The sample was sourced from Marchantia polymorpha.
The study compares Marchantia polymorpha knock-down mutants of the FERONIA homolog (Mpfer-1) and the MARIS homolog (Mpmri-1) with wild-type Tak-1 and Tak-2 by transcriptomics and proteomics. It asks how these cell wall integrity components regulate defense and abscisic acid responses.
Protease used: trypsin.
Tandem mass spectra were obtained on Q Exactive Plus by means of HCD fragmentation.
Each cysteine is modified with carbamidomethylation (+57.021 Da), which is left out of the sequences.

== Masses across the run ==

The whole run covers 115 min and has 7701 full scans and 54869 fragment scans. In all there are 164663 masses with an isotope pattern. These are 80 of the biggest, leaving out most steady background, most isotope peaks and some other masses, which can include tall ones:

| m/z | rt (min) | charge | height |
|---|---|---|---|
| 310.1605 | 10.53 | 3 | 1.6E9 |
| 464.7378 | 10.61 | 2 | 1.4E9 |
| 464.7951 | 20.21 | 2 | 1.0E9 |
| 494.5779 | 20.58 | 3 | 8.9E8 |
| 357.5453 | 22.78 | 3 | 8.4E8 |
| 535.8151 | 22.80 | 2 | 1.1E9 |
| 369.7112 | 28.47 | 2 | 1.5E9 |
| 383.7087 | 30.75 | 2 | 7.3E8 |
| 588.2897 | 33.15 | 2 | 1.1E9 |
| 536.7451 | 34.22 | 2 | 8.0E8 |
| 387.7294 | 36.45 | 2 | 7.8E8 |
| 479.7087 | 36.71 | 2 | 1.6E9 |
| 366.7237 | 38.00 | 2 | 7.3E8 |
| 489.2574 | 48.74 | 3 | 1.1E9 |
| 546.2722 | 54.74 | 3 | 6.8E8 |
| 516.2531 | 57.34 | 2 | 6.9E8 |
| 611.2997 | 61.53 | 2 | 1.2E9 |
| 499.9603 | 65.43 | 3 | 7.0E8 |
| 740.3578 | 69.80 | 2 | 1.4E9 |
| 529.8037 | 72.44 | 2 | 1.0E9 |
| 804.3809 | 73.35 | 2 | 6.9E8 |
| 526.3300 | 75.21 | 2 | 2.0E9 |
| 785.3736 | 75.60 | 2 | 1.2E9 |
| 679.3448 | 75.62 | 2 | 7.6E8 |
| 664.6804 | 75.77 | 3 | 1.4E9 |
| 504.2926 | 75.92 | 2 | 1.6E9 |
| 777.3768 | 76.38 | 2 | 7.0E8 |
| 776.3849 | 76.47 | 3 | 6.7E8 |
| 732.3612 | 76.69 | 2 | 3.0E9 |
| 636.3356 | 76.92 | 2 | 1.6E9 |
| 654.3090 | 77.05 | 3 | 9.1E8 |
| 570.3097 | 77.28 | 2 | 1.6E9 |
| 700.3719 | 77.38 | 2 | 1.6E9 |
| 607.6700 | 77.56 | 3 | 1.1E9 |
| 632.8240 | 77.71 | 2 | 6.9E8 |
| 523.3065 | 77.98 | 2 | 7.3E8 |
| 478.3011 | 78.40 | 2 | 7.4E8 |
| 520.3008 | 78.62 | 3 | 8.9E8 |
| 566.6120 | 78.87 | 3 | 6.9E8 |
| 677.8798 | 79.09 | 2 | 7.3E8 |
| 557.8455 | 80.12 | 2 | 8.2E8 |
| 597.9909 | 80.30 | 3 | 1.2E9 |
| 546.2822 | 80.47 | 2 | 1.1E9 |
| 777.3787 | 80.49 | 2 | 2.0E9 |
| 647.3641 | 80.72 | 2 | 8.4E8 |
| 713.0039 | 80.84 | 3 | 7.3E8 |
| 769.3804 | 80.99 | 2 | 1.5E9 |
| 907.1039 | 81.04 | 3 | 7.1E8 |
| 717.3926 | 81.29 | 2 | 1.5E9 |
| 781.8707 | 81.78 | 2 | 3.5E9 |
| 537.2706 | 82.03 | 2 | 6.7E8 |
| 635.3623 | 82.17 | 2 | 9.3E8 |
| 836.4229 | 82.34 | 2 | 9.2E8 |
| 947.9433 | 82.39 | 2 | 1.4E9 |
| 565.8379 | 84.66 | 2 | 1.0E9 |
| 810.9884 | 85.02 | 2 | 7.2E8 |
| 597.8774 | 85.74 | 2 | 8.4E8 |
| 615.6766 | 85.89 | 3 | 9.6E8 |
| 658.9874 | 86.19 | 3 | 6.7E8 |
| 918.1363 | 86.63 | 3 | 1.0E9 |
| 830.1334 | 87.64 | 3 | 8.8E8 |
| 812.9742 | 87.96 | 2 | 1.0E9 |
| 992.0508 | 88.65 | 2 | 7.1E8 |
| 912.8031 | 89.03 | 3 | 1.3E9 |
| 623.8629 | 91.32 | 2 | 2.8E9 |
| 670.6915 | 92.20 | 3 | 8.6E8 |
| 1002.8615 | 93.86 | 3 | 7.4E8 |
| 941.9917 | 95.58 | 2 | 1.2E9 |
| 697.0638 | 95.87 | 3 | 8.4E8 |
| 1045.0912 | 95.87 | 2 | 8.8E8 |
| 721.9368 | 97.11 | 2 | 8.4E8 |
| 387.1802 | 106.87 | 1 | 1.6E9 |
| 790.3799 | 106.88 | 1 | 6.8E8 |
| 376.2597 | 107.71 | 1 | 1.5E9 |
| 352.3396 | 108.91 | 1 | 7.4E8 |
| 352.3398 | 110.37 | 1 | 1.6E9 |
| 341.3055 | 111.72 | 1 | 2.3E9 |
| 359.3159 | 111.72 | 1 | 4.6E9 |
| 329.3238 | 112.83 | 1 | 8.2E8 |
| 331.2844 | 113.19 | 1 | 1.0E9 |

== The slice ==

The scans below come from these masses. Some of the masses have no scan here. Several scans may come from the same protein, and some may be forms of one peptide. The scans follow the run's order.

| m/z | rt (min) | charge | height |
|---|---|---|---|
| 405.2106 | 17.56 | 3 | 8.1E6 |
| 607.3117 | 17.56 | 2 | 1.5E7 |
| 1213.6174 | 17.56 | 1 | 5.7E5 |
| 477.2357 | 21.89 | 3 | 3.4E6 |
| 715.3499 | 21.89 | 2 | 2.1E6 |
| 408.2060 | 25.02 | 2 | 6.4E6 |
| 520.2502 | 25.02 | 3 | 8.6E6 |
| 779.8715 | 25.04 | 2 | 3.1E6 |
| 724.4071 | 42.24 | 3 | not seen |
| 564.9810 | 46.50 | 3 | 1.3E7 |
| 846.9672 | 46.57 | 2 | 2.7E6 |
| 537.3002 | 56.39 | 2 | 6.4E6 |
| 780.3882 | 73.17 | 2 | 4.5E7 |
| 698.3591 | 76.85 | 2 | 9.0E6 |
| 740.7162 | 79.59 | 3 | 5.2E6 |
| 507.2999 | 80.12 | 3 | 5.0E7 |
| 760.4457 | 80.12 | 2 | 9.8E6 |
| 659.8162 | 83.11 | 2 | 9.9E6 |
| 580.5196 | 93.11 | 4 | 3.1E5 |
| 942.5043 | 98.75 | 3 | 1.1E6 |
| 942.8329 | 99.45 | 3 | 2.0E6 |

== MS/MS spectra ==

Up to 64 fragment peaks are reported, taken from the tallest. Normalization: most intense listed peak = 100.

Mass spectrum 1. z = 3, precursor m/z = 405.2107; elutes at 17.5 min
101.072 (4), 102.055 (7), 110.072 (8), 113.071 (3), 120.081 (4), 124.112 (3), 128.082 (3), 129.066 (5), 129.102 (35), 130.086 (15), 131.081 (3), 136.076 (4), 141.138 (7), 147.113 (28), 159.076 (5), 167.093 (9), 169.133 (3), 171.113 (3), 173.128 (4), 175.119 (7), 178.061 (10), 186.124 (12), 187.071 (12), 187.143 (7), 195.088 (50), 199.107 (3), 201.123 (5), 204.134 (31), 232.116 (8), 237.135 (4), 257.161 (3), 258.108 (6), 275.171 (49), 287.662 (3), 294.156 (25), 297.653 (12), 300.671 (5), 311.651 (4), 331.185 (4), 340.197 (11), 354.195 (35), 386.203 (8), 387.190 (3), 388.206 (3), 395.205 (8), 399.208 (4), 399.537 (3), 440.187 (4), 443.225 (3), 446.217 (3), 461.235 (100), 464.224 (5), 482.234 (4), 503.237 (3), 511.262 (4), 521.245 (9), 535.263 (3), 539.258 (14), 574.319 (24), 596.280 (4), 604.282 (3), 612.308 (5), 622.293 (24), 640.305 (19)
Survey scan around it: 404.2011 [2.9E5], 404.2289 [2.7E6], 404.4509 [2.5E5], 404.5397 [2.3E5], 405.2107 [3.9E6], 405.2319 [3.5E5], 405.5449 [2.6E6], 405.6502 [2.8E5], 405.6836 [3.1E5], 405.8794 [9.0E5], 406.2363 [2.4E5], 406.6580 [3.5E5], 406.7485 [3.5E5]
Peak identities: 101.072 -> int(AG-CO); 102.055 -> E immonium; 110.072 -> H immonium; 129.066 -> int(AG); 129.102 -> y1-H2O; 130.086 -> y1-NH3; 131.081 -> int(GT-CO); 147.113 -> y1; 159.076 -> int(GT); 167.093 -> a2; 171.113 -> int(LG); 173.128 -> int(VT-CO); 186.124 -> y2-H2O; 187.071 -> int(GE); 195.088 -> b2; 201.123 -> int(VT); 204.134 -> y2; 237.135 -> int(HV); 257.161 -> y3-H2O; 258.108 -> int(GEA); 275.171 -> y3; 287.662 -> y6^2; 294.156 -> b3; 311.651 -> b7-H2O^2; 386.203 -> y4-H2O; 387.190 -> y4-NH3; 395.205 -> b4; 399.208 -> p-H2O^3; 399.537 -> p-NH3^3; 443.225 -> y5-H2O; 461.235 -> y5; 464.224 -> b5-H2O; 482.234 -> b5; 511.262 -> a6; 521.245 -> b6-H2O; 539.258 -> b6; 574.319 -> y6; 612.308 -> a7; 622.293 -> b7-H2O; 640.305 -> b7
Top hit: GHVTSGTLGEAGK, 99%
Protein: Probable glutamyl endopeptidase, chloroplastic (Mp_5g14730, A0AAF6BIF1)

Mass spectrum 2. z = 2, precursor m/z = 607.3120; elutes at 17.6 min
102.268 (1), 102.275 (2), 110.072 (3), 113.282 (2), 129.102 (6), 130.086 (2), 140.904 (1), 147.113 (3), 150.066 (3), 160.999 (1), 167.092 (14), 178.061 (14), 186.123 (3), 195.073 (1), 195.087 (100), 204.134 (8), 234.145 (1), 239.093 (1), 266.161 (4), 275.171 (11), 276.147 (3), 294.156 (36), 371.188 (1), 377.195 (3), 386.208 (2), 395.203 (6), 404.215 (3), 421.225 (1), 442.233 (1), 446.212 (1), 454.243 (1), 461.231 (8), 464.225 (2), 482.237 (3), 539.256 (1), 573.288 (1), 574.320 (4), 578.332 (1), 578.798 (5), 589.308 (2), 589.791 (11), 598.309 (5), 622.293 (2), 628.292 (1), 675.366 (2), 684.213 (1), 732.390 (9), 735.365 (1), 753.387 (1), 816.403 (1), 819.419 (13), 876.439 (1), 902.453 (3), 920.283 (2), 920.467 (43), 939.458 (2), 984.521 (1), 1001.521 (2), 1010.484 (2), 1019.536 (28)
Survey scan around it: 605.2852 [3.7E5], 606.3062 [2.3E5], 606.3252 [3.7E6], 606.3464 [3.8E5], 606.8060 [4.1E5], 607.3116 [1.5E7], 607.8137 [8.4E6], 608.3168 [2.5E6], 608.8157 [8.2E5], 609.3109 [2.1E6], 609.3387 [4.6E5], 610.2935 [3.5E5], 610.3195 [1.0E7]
Same neutral mass as scan 1, at another charge and at about the same time. Recurring here: scan 1's b4, b5, b6, y1, y2, y3, y5 and y6.
Peak identities: 110.072 -> H immonium; 129.102 -> y1-H2O; 130.086 -> y1-NH3; 147.113 -> y1; 167.092 -> a2; 186.123 -> y2-H2O; 195.087 -> b2; 204.134 -> y2; 266.161 -> a3; 275.171 -> y3; 276.147 -> b3-H2O; 294.156 -> b3; 377.195 -> b8^2; 395.203 -> b4; 404.215 -> y4; 454.243 -> a5; 461.231 -> y5; 464.225 -> b5-H2O; 482.237 -> b5; 539.256 -> b6; 574.320 -> y6; 578.798 -> y12^2; 598.309 -> p-H2O^2; 622.293 -> b7-H2O; 675.366 -> y7; 732.390 -> y8; 753.387 -> b8; 819.419 -> y9; 902.453 -> y10-H2O; 920.467 -> y10; 939.458 -> b10; 1001.521 -> y11-H2O; 1010.484 -> b11; 1019.536 -> y11
Top hit: GHVTSGTLGEAGK, 99%
Protein: Probable glutamyl endopeptidase, chloroplastic (Mp_5g14730, A0AAF6BIF1)

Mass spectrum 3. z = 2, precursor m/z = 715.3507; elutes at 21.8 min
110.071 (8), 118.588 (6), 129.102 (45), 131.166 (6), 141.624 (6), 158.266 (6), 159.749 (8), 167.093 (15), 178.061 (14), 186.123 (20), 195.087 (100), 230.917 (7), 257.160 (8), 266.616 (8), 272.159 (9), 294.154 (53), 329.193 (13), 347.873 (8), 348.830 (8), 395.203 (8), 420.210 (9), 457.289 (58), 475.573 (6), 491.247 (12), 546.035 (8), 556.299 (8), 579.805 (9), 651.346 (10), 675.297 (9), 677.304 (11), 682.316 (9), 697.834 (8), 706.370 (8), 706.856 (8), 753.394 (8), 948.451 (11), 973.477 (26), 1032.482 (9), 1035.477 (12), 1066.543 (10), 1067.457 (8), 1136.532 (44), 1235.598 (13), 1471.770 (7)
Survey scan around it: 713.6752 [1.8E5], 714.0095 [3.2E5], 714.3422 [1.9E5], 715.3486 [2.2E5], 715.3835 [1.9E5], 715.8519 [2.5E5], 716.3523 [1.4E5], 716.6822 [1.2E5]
Relative to scan 1, the neutral mass is about 216.08 Da heavier. Recurring here: that scan's b2, b3 and b4. Shifted by that mass: that scan's y2 to 420.210 (y4 here), y3 to 491.247 (y5 here), y5 to 677.304 (y7 here).
Peak identities: 110.071 -> H immonium; 167.093 -> a2; 186.123 -> int(GK); 195.087 -> b2; 257.160 -> int(AGK); 272.159 -> int(GTL); 294.154 -> b3; 395.203 -> b4; 420.210 -> y4; 491.247 -> y5; 677.304 -> y7; 753.394 -> b8; 948.451 -> y10; 1035.477 -> y11; 1136.532 -> y12; 1235.598 -> y13
Top hit: GHVTSGTLGEAGKSE, 99%
Protein: Probable glutamyl endopeptidase, chloroplastic (Mp_5g14730, A0AAF6BIF1)

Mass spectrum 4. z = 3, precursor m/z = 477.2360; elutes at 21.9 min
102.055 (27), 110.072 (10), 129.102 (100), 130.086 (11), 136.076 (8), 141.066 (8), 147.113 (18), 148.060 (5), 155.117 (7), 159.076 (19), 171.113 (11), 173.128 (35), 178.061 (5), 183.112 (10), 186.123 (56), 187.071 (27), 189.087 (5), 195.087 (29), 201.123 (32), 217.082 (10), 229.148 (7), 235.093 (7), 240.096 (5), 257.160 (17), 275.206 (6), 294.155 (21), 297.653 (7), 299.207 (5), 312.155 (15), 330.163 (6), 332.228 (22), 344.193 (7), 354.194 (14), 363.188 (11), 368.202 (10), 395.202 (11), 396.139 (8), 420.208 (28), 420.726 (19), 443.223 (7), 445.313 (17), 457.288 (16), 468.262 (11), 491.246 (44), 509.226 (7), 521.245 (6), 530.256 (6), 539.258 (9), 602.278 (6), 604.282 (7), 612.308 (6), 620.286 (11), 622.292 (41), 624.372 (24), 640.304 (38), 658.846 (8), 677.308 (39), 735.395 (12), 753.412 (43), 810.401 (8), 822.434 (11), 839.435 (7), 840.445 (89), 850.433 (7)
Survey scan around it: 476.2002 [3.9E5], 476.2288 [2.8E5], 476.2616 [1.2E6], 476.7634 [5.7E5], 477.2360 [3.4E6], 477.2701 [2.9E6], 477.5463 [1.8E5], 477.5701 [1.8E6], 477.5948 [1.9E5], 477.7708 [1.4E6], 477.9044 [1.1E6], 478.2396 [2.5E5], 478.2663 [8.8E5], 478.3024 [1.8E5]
The same neutral mass as scan 3, in a different charge state and at about the same time. Shared peaks include scan 3's b2, b3, b4, y4, y5 and y7.
Peak identities: 102.055 -> E immonium; 110.072 -> H immonium; 148.060 -> y1; 195.087 -> b2; 217.082 -> y2-H2O; 235.093 -> y2; 257.160 -> int(AGK); 294.155 -> b3; 344.193 -> int(AGKS); 363.188 -> y3; 395.202 -> b4; 420.208 -> y4; 491.246 -> y5; 521.245 -> b6-H2O; 539.258 -> b6; 602.278 -> y6-H2O; 612.308 -> a7; 620.286 -> y6; 622.292 -> b7-H2O; 640.304 -> b7; 677.308 -> y7; 810.401 -> b9
Top hit: GHVTSGTLGEAGKSE, 99%
Protein: Probable glutamyl endopeptidase, chloroplastic (Mp_5g14730, A0AAF6BIF1)

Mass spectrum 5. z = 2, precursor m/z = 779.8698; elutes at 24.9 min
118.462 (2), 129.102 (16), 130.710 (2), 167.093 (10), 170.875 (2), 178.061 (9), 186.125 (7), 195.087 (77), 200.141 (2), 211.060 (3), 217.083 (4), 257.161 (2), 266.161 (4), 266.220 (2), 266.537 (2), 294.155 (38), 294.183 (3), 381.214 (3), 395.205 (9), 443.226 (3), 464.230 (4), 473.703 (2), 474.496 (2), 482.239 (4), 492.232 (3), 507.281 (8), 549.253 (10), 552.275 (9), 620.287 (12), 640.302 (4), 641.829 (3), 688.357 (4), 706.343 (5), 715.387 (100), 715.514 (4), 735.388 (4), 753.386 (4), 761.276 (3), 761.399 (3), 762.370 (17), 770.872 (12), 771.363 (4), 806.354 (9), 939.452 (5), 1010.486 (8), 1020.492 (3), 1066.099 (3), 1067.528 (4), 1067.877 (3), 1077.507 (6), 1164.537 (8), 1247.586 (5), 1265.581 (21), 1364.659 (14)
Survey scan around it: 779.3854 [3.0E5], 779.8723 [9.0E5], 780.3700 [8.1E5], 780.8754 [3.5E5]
Compared with scan 3, this peptide measures about 129.04 Da heavier. Shared peaks include that scan's b2, b3, b4 and b8. Shifted by that mass: that scan's y4 to 549.253 (y5 here), y5 to 620.287 (y6 here), y7 to 806.354 (y8 here), y10 to 1077.507 (y11 here), y11 to 1164.537 (y12 here).
Peak identities: 167.093 -> a2; 186.125 -> int(GK); 195.087 -> b2; 217.083 -> int(SE); 257.161 -> int(AGK); 266.161 -> a3; 294.155 -> b3; 395.205 -> b4; 464.230 -> b5-H2O; 482.239 -> b5; 492.232 -> y4; 549.253 -> y5; 620.287 -> y6; 640.302 -> b7; 641.829 -> b14^2; 706.343 -> b15^2; 735.388 -> b8-H2O; 753.386 -> b8; 770.872 -> p-H2O^2; 771.363 -> p-NH3^2; 806.354 -> y8; 939.452 -> b10; 1010.486 -> b11; 1020.492 -> y10; 1067.528 -> b12; 1077.507 -> y11; 1164.537 -> y12; 1247.586 -> y13-H2O; 1265.581 -> y13; 1364.659 -> y14
Top hit: GHVTSGTLGEAGKSEE, 99%
Protein: Probable glutamyl endopeptidase, chloroplastic (Mp_5g14730, A0AAF6BIF1)

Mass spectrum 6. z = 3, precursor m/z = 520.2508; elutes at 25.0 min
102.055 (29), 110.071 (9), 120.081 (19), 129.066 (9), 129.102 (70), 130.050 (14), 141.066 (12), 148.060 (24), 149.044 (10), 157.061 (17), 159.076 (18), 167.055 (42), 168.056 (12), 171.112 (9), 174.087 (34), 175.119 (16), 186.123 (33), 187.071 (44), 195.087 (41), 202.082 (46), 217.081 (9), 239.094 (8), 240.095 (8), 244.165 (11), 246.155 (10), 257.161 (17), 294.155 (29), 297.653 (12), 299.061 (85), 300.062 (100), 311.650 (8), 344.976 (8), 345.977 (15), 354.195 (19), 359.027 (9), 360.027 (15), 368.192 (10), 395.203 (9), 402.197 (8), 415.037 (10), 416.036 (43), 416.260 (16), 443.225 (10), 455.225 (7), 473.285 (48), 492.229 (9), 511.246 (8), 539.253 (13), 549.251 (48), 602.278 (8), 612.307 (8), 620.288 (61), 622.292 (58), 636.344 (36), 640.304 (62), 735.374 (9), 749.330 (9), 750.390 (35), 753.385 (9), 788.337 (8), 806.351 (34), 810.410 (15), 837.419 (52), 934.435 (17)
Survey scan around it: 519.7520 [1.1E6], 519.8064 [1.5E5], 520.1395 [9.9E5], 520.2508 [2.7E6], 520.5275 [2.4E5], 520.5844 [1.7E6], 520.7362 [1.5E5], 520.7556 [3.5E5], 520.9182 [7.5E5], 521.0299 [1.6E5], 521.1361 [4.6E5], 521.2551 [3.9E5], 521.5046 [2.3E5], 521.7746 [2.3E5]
Same neutral mass as scan 5, at another charge and at about the same time. Shared peaks include that scan's b3, b4, b7, b8, y4, y5, y6 and y8.
Peak identities: 102.055 -> E immonium; 110.071 -> H immonium; 130.050 -> y1-H2O; 148.060 -> y1; 195.087 -> b2; 257.161 -> int(AGK); 294.155 -> b3; 311.650 -> b7-H2O^2; 368.192 -> b8-H2O^2; 395.203 -> b4; 402.197 -> int(GKSE); 492.229 -> y4; 539.253 -> b6; 549.251 -> y5; 602.278 -> y6-H2O; 612.307 -> a7; 620.288 -> y6; 622.292 -> b7-H2O; 640.304 -> b7; 735.374 -> b8-H2O; 749.330 -> y7; 753.385 -> b8; 788.337 -> y8-H2O; 806.351 -> y8; 810.410 -> b9
Top hit: GHVTSGTLGEAGKSEE, 99%
Protein: Probable glutamyl endopeptidase, chloroplastic (Mp_5g14730, A0AAF6BIF1)

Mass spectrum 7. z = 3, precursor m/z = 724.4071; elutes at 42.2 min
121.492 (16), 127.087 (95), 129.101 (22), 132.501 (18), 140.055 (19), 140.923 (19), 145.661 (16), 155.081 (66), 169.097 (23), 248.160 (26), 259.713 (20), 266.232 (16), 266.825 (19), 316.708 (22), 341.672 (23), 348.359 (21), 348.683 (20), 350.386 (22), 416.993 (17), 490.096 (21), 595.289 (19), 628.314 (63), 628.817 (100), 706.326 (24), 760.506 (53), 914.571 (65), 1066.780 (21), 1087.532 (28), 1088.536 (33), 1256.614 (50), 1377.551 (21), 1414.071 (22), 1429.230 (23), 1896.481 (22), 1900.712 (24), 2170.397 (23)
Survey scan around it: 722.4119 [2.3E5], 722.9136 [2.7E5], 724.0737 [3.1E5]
Peak identities: 127.087 -> a2; 129.101 -> y1-H2O; 155.081 -> b2; 248.160 -> y2; 628.314 -> y12^2; 628.817 -> y12^2 M+1; 706.326 -> y6; 914.571 -> b9; 1087.532 -> y10; 1088.536 -> y10 M+1
Top hit: GPPPKKPLVPAGPNIQSNETK as its M+2 isotope, 90%
Protein: Probable glutamyl endopeptidase, chloroplastic (Mp_5g14730, A0AAF6BIF1)

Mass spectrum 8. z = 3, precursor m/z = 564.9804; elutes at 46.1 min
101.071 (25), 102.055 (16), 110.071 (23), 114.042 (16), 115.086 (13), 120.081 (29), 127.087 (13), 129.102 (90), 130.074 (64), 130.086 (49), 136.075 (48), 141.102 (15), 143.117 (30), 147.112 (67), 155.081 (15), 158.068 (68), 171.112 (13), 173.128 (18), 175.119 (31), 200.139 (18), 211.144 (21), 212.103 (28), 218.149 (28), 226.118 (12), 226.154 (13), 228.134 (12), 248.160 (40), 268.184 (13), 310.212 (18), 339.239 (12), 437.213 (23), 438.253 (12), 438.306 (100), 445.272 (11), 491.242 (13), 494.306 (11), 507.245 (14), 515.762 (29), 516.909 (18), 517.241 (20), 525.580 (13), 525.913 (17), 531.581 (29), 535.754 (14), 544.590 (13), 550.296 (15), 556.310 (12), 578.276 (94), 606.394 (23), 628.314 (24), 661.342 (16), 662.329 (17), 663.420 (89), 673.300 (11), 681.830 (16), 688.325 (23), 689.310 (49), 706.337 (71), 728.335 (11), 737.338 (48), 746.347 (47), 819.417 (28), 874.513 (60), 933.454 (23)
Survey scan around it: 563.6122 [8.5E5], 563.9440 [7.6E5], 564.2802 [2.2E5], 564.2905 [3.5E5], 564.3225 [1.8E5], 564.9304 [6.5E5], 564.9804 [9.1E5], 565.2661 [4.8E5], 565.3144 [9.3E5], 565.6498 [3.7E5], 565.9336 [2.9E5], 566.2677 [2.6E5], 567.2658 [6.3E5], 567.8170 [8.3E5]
Peak identities: 101.071 -> Q immonium; 102.055 -> E immonium; 127.087 -> int(GP-CO); 129.102 -> y1-H2O; 130.086 -> y1-NH3; 147.112 -> y1; 155.081 -> int(GP); 200.139 -> int(NI-CO); 211.144 -> b4-NH3^2; 212.103 -> int(PN); 226.118 -> int(PAG); 226.154 -> b2; 228.134 -> int(NI); 248.160 -> y2; 268.184 -> b5^2; 310.212 -> int(PLV); 339.239 -> b3; 437.213 -> int(PAGPN); 438.306 -> b4; 491.242 -> y4; 494.306 -> b10^2; 507.245 -> y9-NH3^2; 515.762 -> y9^2; 535.754 -> y10-NH3^2; 550.296 -> int(PAGPNI); 578.276 -> y5; 606.394 -> b6; 628.314 -> y12^2; 663.420 -> b7; 688.325 -> y6-H2O; 689.310 -> y6-NH3; 706.337 -> y6; 819.417 -> y7; 874.513 -> b9; 933.454 -> y8
Top hit: KPLVPAGPNIQSNETK, 99%
Protein: Probable glutamyl endopeptidase, chloroplastic (Mp_5g14730, A0AAF6BIF1)

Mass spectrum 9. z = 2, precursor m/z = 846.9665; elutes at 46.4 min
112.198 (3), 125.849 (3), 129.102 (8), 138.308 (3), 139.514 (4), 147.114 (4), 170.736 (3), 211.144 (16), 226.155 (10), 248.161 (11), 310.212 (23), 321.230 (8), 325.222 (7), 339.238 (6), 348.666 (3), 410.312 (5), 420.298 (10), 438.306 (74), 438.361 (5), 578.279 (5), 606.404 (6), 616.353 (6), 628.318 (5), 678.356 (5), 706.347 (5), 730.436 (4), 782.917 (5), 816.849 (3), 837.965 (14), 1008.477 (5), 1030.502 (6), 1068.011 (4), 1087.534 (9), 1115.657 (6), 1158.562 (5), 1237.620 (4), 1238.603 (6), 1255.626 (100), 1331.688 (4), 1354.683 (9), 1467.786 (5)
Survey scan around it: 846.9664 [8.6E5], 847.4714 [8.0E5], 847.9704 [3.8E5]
The same neutral mass as scan 8, in a different charge state and at about the same time. Recurring here: scan 8's b3, b4, b6, y1, y2, y5, y6 and y12^2.
Peak identities: 129.102 -> y1-H2O; 147.114 -> y1; 211.144 -> int(PL); 226.155 -> b2; 248.161 -> y2; 310.212 -> int(PLV); 321.230 -> b3-H2O; 339.238 -> b3; 410.312 -> a4; 420.298 -> b4-H2O; 438.306 -> b4; 578.279 -> y5; 606.404 -> b6; 628.318 -> y12^2; 706.347 -> y6; 782.917 -> y15^2; 837.965 -> p-H2O^2; 1030.502 -> y9; 1087.534 -> y10; 1115.657 -> b11; 1158.562 -> y11; 1237.620 -> y12-H2O; 1238.603 -> y12-NH3; 1255.626 -> y12; 1354.683 -> y13; 1467.786 -> y14
Top hit: KPLVPAGPNIQSNETK, 99%
Protein: Probable glutamyl endopeptidase, chloroplastic (Mp_5g14730, A0AAF6BIF1)

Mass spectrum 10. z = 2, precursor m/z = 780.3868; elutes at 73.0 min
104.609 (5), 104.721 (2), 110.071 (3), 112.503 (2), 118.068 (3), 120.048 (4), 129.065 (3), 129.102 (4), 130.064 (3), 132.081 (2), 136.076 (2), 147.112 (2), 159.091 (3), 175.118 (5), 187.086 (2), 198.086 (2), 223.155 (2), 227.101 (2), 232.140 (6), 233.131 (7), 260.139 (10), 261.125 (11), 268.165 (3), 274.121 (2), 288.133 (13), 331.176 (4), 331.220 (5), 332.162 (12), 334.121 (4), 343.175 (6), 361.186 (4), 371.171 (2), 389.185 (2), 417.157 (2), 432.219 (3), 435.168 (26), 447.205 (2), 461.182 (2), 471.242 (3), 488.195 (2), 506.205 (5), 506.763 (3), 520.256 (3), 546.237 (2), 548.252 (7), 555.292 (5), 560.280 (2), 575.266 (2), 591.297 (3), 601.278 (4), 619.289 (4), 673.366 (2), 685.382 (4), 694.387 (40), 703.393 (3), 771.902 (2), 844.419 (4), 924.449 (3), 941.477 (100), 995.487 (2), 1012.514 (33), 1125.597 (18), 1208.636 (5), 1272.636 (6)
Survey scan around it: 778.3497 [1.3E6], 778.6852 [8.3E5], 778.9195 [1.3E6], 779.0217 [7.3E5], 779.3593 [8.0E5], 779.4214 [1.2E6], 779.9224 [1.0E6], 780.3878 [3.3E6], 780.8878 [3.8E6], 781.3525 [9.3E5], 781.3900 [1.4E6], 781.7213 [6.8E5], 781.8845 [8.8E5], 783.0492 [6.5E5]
Peak identities: 159.091 -> W immonium; 175.118 -> y1; 232.140 -> y2; 233.131 -> int(M[Oxidation]I-CO); 260.139 -> a2; 261.125 -> int(M[Oxidation]I); 288.133 -> b2; 332.162 -> int(M[Oxidation]IA); 334.121 -> int(WM[Oxidation]); 343.175 -> y3-H2O; 361.186 -> y3; 371.171 -> b3-CH4SO; 417.157 -> b3-H2O; 432.219 -> y4; 435.168 -> b3; 447.205 -> int(WM[Oxidation]I); 471.242 -> y9^2; 506.763 -> y10^2; 520.256 -> a4; 548.252 -> b4; 555.292 -> b5-CH4SO; 560.280 -> y5; 591.297 -> a5; 601.278 -> b5-H2O; 619.289 -> b5; 673.366 -> y6; 844.419 -> y8; 924.449 -> y9-NH3; 941.477 -> y9; 995.487 -> y10-NH3; 1012.514 -> y10; 1125.597 -> y11; 1208.636 -> y12-CH4SO; 1272.636 -> y12
Top hit: TWM[Oxidation]IAPGNLQAEGR, 99%
Protein: Probable glutamyl endopeptidase, chloroplastic (Mp_5g14730, A0AAF6BIF1)

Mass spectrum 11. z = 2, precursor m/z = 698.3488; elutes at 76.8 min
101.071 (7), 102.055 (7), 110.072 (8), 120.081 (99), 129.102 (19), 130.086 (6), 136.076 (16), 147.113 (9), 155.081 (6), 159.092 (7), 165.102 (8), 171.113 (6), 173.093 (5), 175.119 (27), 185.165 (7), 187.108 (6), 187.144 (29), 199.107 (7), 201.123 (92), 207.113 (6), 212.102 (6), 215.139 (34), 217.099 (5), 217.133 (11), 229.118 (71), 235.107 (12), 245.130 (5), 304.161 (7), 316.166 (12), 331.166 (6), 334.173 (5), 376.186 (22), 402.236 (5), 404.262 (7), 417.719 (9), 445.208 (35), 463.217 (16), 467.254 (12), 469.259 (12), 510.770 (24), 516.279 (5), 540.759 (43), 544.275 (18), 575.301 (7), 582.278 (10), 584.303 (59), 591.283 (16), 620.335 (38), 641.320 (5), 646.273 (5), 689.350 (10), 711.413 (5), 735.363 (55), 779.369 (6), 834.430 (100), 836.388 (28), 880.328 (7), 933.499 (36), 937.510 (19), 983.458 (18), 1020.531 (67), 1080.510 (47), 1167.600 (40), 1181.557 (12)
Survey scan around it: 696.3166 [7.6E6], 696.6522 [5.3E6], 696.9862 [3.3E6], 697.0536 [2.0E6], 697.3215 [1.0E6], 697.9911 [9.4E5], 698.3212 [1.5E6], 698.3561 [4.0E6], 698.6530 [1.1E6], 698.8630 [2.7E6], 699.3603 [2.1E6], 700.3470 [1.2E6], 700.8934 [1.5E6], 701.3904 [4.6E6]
Peak identities: 101.071 -> Q immonium; 102.055 -> E immonium; 120.081 -> F immonium; 175.119 -> y1; 187.144 -> a2; 215.139 -> b2; 304.161 -> y2; 540.759 -> y9^2; 582.278 -> y10-H2O^2; 591.283 -> y10^2; 779.369 -> y6; 836.388 -> y7; 983.458 -> y8; 1080.510 -> y9; 1181.557 -> y10
Top hit: TLTPFGFQAEER, 99%
Protein: Probable glutamyl endopeptidase, chloroplastic (Mp_5g14730, A0AAF6BIF1)

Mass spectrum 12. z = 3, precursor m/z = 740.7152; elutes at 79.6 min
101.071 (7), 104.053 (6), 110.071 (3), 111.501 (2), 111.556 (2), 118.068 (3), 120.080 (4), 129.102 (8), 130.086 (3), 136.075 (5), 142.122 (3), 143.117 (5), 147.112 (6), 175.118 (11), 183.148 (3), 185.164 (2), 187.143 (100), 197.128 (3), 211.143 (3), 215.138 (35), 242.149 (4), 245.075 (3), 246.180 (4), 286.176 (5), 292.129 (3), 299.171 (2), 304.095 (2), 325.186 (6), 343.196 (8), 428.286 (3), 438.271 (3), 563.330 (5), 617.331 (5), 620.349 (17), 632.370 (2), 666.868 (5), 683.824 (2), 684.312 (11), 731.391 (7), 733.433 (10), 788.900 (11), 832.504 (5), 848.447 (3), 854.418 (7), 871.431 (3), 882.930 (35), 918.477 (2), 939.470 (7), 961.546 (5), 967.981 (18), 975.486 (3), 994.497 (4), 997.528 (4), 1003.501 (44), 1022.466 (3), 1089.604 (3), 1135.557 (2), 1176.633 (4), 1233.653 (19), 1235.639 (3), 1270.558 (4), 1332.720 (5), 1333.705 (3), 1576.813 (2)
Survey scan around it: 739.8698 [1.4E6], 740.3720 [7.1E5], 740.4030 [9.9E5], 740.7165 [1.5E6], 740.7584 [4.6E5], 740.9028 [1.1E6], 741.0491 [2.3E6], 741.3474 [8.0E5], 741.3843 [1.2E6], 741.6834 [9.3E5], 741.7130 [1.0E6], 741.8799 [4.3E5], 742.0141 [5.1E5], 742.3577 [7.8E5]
Peak identities: 101.071 -> Q immonium; 104.053 -> M immonium; 136.075 -> Y immonium; 175.118 -> y1; 187.143 -> a2; 197.128 -> b2-H2O; 215.138 -> b2; 242.149 -> int(IAG); 245.075 -> int(DE); 286.176 -> b3; 299.171 -> int(AGLG); 304.095 -> int(GMD); 325.186 -> b4-H2O; 343.196 -> b4; 438.271 -> b5-H2O; 563.330 -> y4; 617.331 -> y11^2; 620.349 -> y5; 666.868 -> y12^2; 731.391 -> y13^2; 733.433 -> y6; 788.900 -> y14^2; 832.504 -> y7; 854.418 -> y15^2; 882.930 -> y16^2; 939.470 -> y17^2; 961.546 -> y8; 967.981 -> y18^2; 994.497 -> y19-H2O^2; 1003.501 -> y19^2; 1089.604 -> y9; 1176.633 -> y10; 1233.653 -> y11; 1332.720 -> y12
Top hit: TIAGLGMDEVGSQEVLGPYKR, 99%
Protein: Uncharacterized protein (Mp_7g07310, A0AAF6BX17)

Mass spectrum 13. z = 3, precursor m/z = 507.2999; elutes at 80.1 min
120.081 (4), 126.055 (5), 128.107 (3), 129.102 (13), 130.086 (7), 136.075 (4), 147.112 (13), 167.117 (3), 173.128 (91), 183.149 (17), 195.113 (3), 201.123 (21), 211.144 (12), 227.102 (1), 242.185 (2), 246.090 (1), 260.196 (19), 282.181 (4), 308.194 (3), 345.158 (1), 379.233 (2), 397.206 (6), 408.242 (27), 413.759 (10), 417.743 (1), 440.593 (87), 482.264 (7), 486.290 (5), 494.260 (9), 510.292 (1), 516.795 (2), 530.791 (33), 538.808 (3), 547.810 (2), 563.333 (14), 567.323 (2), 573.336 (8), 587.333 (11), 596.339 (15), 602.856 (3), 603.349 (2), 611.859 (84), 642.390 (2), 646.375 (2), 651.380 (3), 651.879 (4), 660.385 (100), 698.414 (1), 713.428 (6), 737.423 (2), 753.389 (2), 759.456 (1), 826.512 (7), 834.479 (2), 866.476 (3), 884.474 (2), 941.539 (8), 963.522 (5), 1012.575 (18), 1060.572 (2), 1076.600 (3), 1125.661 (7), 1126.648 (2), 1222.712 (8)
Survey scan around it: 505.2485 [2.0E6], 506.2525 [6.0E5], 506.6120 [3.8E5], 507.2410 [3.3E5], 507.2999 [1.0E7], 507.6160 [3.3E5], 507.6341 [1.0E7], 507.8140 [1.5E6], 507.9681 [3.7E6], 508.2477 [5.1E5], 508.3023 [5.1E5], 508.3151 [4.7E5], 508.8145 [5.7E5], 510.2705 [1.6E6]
Peak identities: 129.102 -> y1-H2O; 130.086 -> y1-NH3; 147.112 -> y1; 167.117 -> int(PP-CO); 173.128 -> a2; 183.149 -> int(LP-CO); 195.113 -> int(PP); 201.123 -> b2; 211.144 -> int(LP); 227.102 -> int(PE); 242.185 -> y2-H2O; 260.196 -> y2; 282.181 -> int(PLA); 308.194 -> int(LPP); 379.233 -> int(PPLA); 397.206 -> int(PLAD); 408.242 -> y11^3; 413.759 -> y7^2; 440.593 -> y12^3; 486.290 -> y4; 494.260 -> int(PPLAD); 510.292 -> int(PLADL); 563.333 -> y10^2; 602.856 -> y11-H2O^2; 603.349 -> y11-NH3^2; 611.859 -> y11^2; 642.390 -> y5; 651.380 -> y12-H2O^2; 651.879 -> y12-NH3^2; 660.385 -> y12^2; 713.428 -> y6; 826.512 -> y7; 941.539 -> y8; 1012.575 -> y9; 1125.661 -> y10; 1222.712 -> y11
Top hit: SLPPLADLARPELK, 99%
Protein: Probable glutamyl endopeptidase, chloroplastic (Mp_5g14730, A0AAF6BIF1)

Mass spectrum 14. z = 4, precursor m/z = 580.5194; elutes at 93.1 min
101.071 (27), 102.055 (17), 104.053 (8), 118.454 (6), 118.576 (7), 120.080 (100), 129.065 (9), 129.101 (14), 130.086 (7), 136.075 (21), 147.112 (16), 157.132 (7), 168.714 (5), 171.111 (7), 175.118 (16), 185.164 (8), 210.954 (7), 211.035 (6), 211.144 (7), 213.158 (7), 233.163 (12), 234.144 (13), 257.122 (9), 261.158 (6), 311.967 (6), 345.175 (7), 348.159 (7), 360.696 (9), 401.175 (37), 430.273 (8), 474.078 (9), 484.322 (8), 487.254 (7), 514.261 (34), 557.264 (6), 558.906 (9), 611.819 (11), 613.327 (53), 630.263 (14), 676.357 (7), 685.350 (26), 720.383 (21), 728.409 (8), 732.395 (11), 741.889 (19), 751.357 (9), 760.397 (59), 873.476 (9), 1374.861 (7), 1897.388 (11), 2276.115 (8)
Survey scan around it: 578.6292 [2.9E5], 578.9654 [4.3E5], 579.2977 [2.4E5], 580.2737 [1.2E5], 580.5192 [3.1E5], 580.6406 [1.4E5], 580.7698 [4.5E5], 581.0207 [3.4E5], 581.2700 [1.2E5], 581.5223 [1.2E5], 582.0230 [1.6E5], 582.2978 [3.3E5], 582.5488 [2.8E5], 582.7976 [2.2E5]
Peak identities: none made
Top hit: no peptide assigned

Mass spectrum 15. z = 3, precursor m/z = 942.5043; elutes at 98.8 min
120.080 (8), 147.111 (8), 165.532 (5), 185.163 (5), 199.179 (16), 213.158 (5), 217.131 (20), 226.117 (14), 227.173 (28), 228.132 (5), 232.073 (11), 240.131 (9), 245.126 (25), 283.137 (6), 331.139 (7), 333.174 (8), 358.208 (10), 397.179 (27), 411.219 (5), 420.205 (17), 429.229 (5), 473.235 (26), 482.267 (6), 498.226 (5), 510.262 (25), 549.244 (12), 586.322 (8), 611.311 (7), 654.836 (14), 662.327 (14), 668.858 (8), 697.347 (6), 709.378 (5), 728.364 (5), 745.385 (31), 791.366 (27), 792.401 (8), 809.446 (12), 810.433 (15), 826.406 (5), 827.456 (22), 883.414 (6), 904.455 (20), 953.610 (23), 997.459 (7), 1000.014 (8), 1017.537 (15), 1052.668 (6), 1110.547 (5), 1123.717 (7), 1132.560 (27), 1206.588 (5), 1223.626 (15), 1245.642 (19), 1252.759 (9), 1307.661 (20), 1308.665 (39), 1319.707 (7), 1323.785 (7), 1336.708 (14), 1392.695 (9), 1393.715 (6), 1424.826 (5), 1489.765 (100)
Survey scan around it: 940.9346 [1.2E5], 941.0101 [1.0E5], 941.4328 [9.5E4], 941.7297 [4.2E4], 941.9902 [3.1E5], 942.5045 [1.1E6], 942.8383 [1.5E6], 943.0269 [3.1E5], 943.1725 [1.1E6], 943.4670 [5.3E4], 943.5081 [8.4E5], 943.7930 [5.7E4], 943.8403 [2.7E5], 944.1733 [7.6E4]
Peak identities: 120.080 -> F immonium; 147.111 -> y1; 199.179 -> a2; 217.131 -> int(PF-CO); 226.117 -> int(PQ); 227.173 -> b2; 228.132 -> int(LN); 245.126 -> int(PF); 283.137 -> int(PQG); 333.174 -> y3; 358.208 -> int(IPF); 397.179 -> int(PQGN); 420.205 -> y4; 473.235 -> int(PFLD); 510.262 -> int(PQGNI); 549.244 -> y5; 586.322 -> int(PFLDL); 662.327 -> y6; 709.378 -> b8-NH3; 745.385 -> y13^2; 791.366 -> y7; 809.446 -> b9-H2O; 810.433 -> b9-NH3; 827.456 -> b9; 904.455 -> y8; 1000.014 -> y18^2; 1017.537 -> y9; 1132.560 -> y10; 1206.588 -> b13-NH3; 1223.626 -> b13; 1245.642 -> y11; 1336.708 -> b14; 1489.765 -> y13
Top hit: LLLNGSGATPQGNIPFLDLLEIESGEK, 99%
Protein: Probable glutamyl endopeptidase, chloroplastic (Mp_5g14730, A0AAF6BIF1)

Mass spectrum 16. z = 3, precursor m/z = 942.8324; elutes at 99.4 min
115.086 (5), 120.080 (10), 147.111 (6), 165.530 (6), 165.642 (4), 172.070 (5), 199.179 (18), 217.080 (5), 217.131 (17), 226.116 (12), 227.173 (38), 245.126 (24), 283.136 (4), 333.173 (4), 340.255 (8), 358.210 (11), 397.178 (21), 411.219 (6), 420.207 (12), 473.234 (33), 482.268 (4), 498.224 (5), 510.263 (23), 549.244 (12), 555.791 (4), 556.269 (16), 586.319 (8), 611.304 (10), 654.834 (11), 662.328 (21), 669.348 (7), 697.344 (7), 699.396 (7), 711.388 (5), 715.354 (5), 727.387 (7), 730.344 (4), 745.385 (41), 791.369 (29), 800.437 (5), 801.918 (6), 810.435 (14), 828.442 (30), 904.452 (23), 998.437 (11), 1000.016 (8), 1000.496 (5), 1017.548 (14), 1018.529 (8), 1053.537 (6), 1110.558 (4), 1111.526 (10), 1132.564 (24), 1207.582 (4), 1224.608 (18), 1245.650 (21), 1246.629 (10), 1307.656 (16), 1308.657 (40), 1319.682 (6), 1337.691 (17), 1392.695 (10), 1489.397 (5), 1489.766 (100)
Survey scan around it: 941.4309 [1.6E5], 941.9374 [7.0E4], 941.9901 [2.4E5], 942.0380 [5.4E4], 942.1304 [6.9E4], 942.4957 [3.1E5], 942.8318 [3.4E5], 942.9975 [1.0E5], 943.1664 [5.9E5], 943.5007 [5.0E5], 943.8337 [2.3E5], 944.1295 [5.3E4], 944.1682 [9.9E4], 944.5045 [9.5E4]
Compared with scan 15, the neutral mass is about 0.98 Da heavier. The peaks in common include that scan's y7, y8, y9, y10, y11, y13, y13^2 and y18^2. Moved by the same mass: scan 15's b9 to 828.442, b13 to 1224.608, b14 to 1337.691.
Peak identities: 120.080 -> F immonium; 147.111 -> y1; 172.070 -> int(GN); 199.179 -> a2; 217.080 -> int(ES); 217.131 -> int(PF-CO); 226.116 -> int(PQ); 227.173 -> b2; 245.126 -> int(PF); 283.136 -> int(PQG); 333.173 -> y3; 340.255 -> b3; 358.210 -> int(IPF); 397.178 -> int(PQGN); 420.207 -> y4; 473.234 -> int(PFLD); 510.263 -> int(PQGNI); 549.244 -> y5; 586.319 -> int(PFLDL); 662.328 -> y6; 699.396 -> a8; 727.387 -> b8; 745.385 -> y13^2; 791.369 -> y7; 800.437 -> a9; 801.918 -> y14^2; 810.435 -> b9-H2O; 828.442 -> b9; 904.452 -> y8; 1000.016 -> y18^2; 1000.496 -> y9-NH3; 1017.548 -> y9; 1053.537 -> b11; 1110.558 -> b12; 1132.564 -> y10; 1207.582 -> b13-NH3; 1224.608 -> b13; 1245.650 -> y11; 1319.682 -> b14-H2O; 1337.691 -> b14; 1392.695 -> y12; 1489.766 -> y13
Top hit: LLLN[Deamidated]GSGATPQGNIPFLDLLEIESGEK, 90%
Protein: Probable glutamyl endopeptidase, chloroplastic (Mp_5g14730, A0AAF6BIF1)

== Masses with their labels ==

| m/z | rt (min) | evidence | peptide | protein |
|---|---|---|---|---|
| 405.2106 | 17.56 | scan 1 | GHVTSGTLGEAGK | Probable glutamyl endopeptidase, chloroplastic (A0AAF6BIF1) |
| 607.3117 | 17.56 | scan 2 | GHVTSGTLGEAGK | Probable glutamyl endopeptidase, chloroplastic (A0AAF6BIF1) |
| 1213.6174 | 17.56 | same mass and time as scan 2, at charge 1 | GHVTSGTLGEAGK | Probable glutamyl endopeptidase, chloroplastic (A0AAF6BIF1) |
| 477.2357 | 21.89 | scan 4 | GHVTSGTLGEAGKSE | Probable glutamyl endopeptidase, chloroplastic (A0AAF6BIF1) |
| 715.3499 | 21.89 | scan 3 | GHVTSGTLGEAGKSE | Probable glutamyl endopeptidase, chloroplastic (A0AAF6BIF1) |
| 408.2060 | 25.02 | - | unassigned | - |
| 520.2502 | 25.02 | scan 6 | GHVTSGTLGEAGKSEE | Probable glutamyl endopeptidase, chloroplastic (A0AAF6BIF1) |
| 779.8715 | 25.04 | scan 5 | GHVTSGTLGEAGKSEE | Probable glutamyl endopeptidase, chloroplastic (A0AAF6BIF1) |
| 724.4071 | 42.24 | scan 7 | GPPPKKPLVPAGPNIQSNETK as its M+2 isotope | Probable glutamyl endopeptidase, chloroplastic (A0AAF6BIF1) |
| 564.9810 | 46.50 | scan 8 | KPLVPAGPNIQSNETK | Probable glutamyl endopeptidase, chloroplastic (A0AAF6BIF1) |
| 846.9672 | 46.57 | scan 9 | KPLVPAGPNIQSNETK | Probable glutamyl endopeptidase, chloroplastic (A0AAF6BIF1) |
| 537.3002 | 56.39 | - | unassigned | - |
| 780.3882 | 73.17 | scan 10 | TWM[Oxidation]IAPGNLQAEGR | Probable glutamyl endopeptidase, chloroplastic (A0AAF6BIF1) |
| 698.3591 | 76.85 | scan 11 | TLTPFGFQAEER | Probable glutamyl endopeptidase, chloroplastic (A0AAF6BIF1) |
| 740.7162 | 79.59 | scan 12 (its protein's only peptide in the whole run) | TIAGLGMDEVGSQEVLGPYKR | Uncharacterized protein (A0AAF6BX17) (rests on one peptide) |
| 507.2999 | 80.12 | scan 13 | SLPPLADLARPELK | Probable glutamyl endopeptidase, chloroplastic (A0AAF6BIF1) |
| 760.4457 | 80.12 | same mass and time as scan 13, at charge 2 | SLPPLADLARPELK | Probable glutamyl endopeptidase, chloroplastic (A0AAF6BIF1) |
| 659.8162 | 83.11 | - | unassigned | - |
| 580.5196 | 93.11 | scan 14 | unassigned | - |
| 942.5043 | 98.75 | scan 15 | LLLNGSGATPQGNIPFLDLLEIESGEK | Probable glutamyl endopeptidase, chloroplastic (A0AAF6BIF1) |
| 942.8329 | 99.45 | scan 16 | LLLN[Deamidated]GSGATPQGNIPFLDLLEIESGEK | Probable glutamyl endopeptidase, chloroplastic (A0AAF6BIF1) |

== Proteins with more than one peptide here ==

- Scans 1, 2, 3, 4, 5, 6, 7, 8, 9, 10, 11, 13, 15 and 16: 9 peptides of Probable glutamyl endopeptidase, chloroplastic (Mp_5g14730, A0AAF6BIF1). These scans cover residues 148-161, 286-306, 502-515, 556-582, 815-826 and 935-950 of its 972 residues.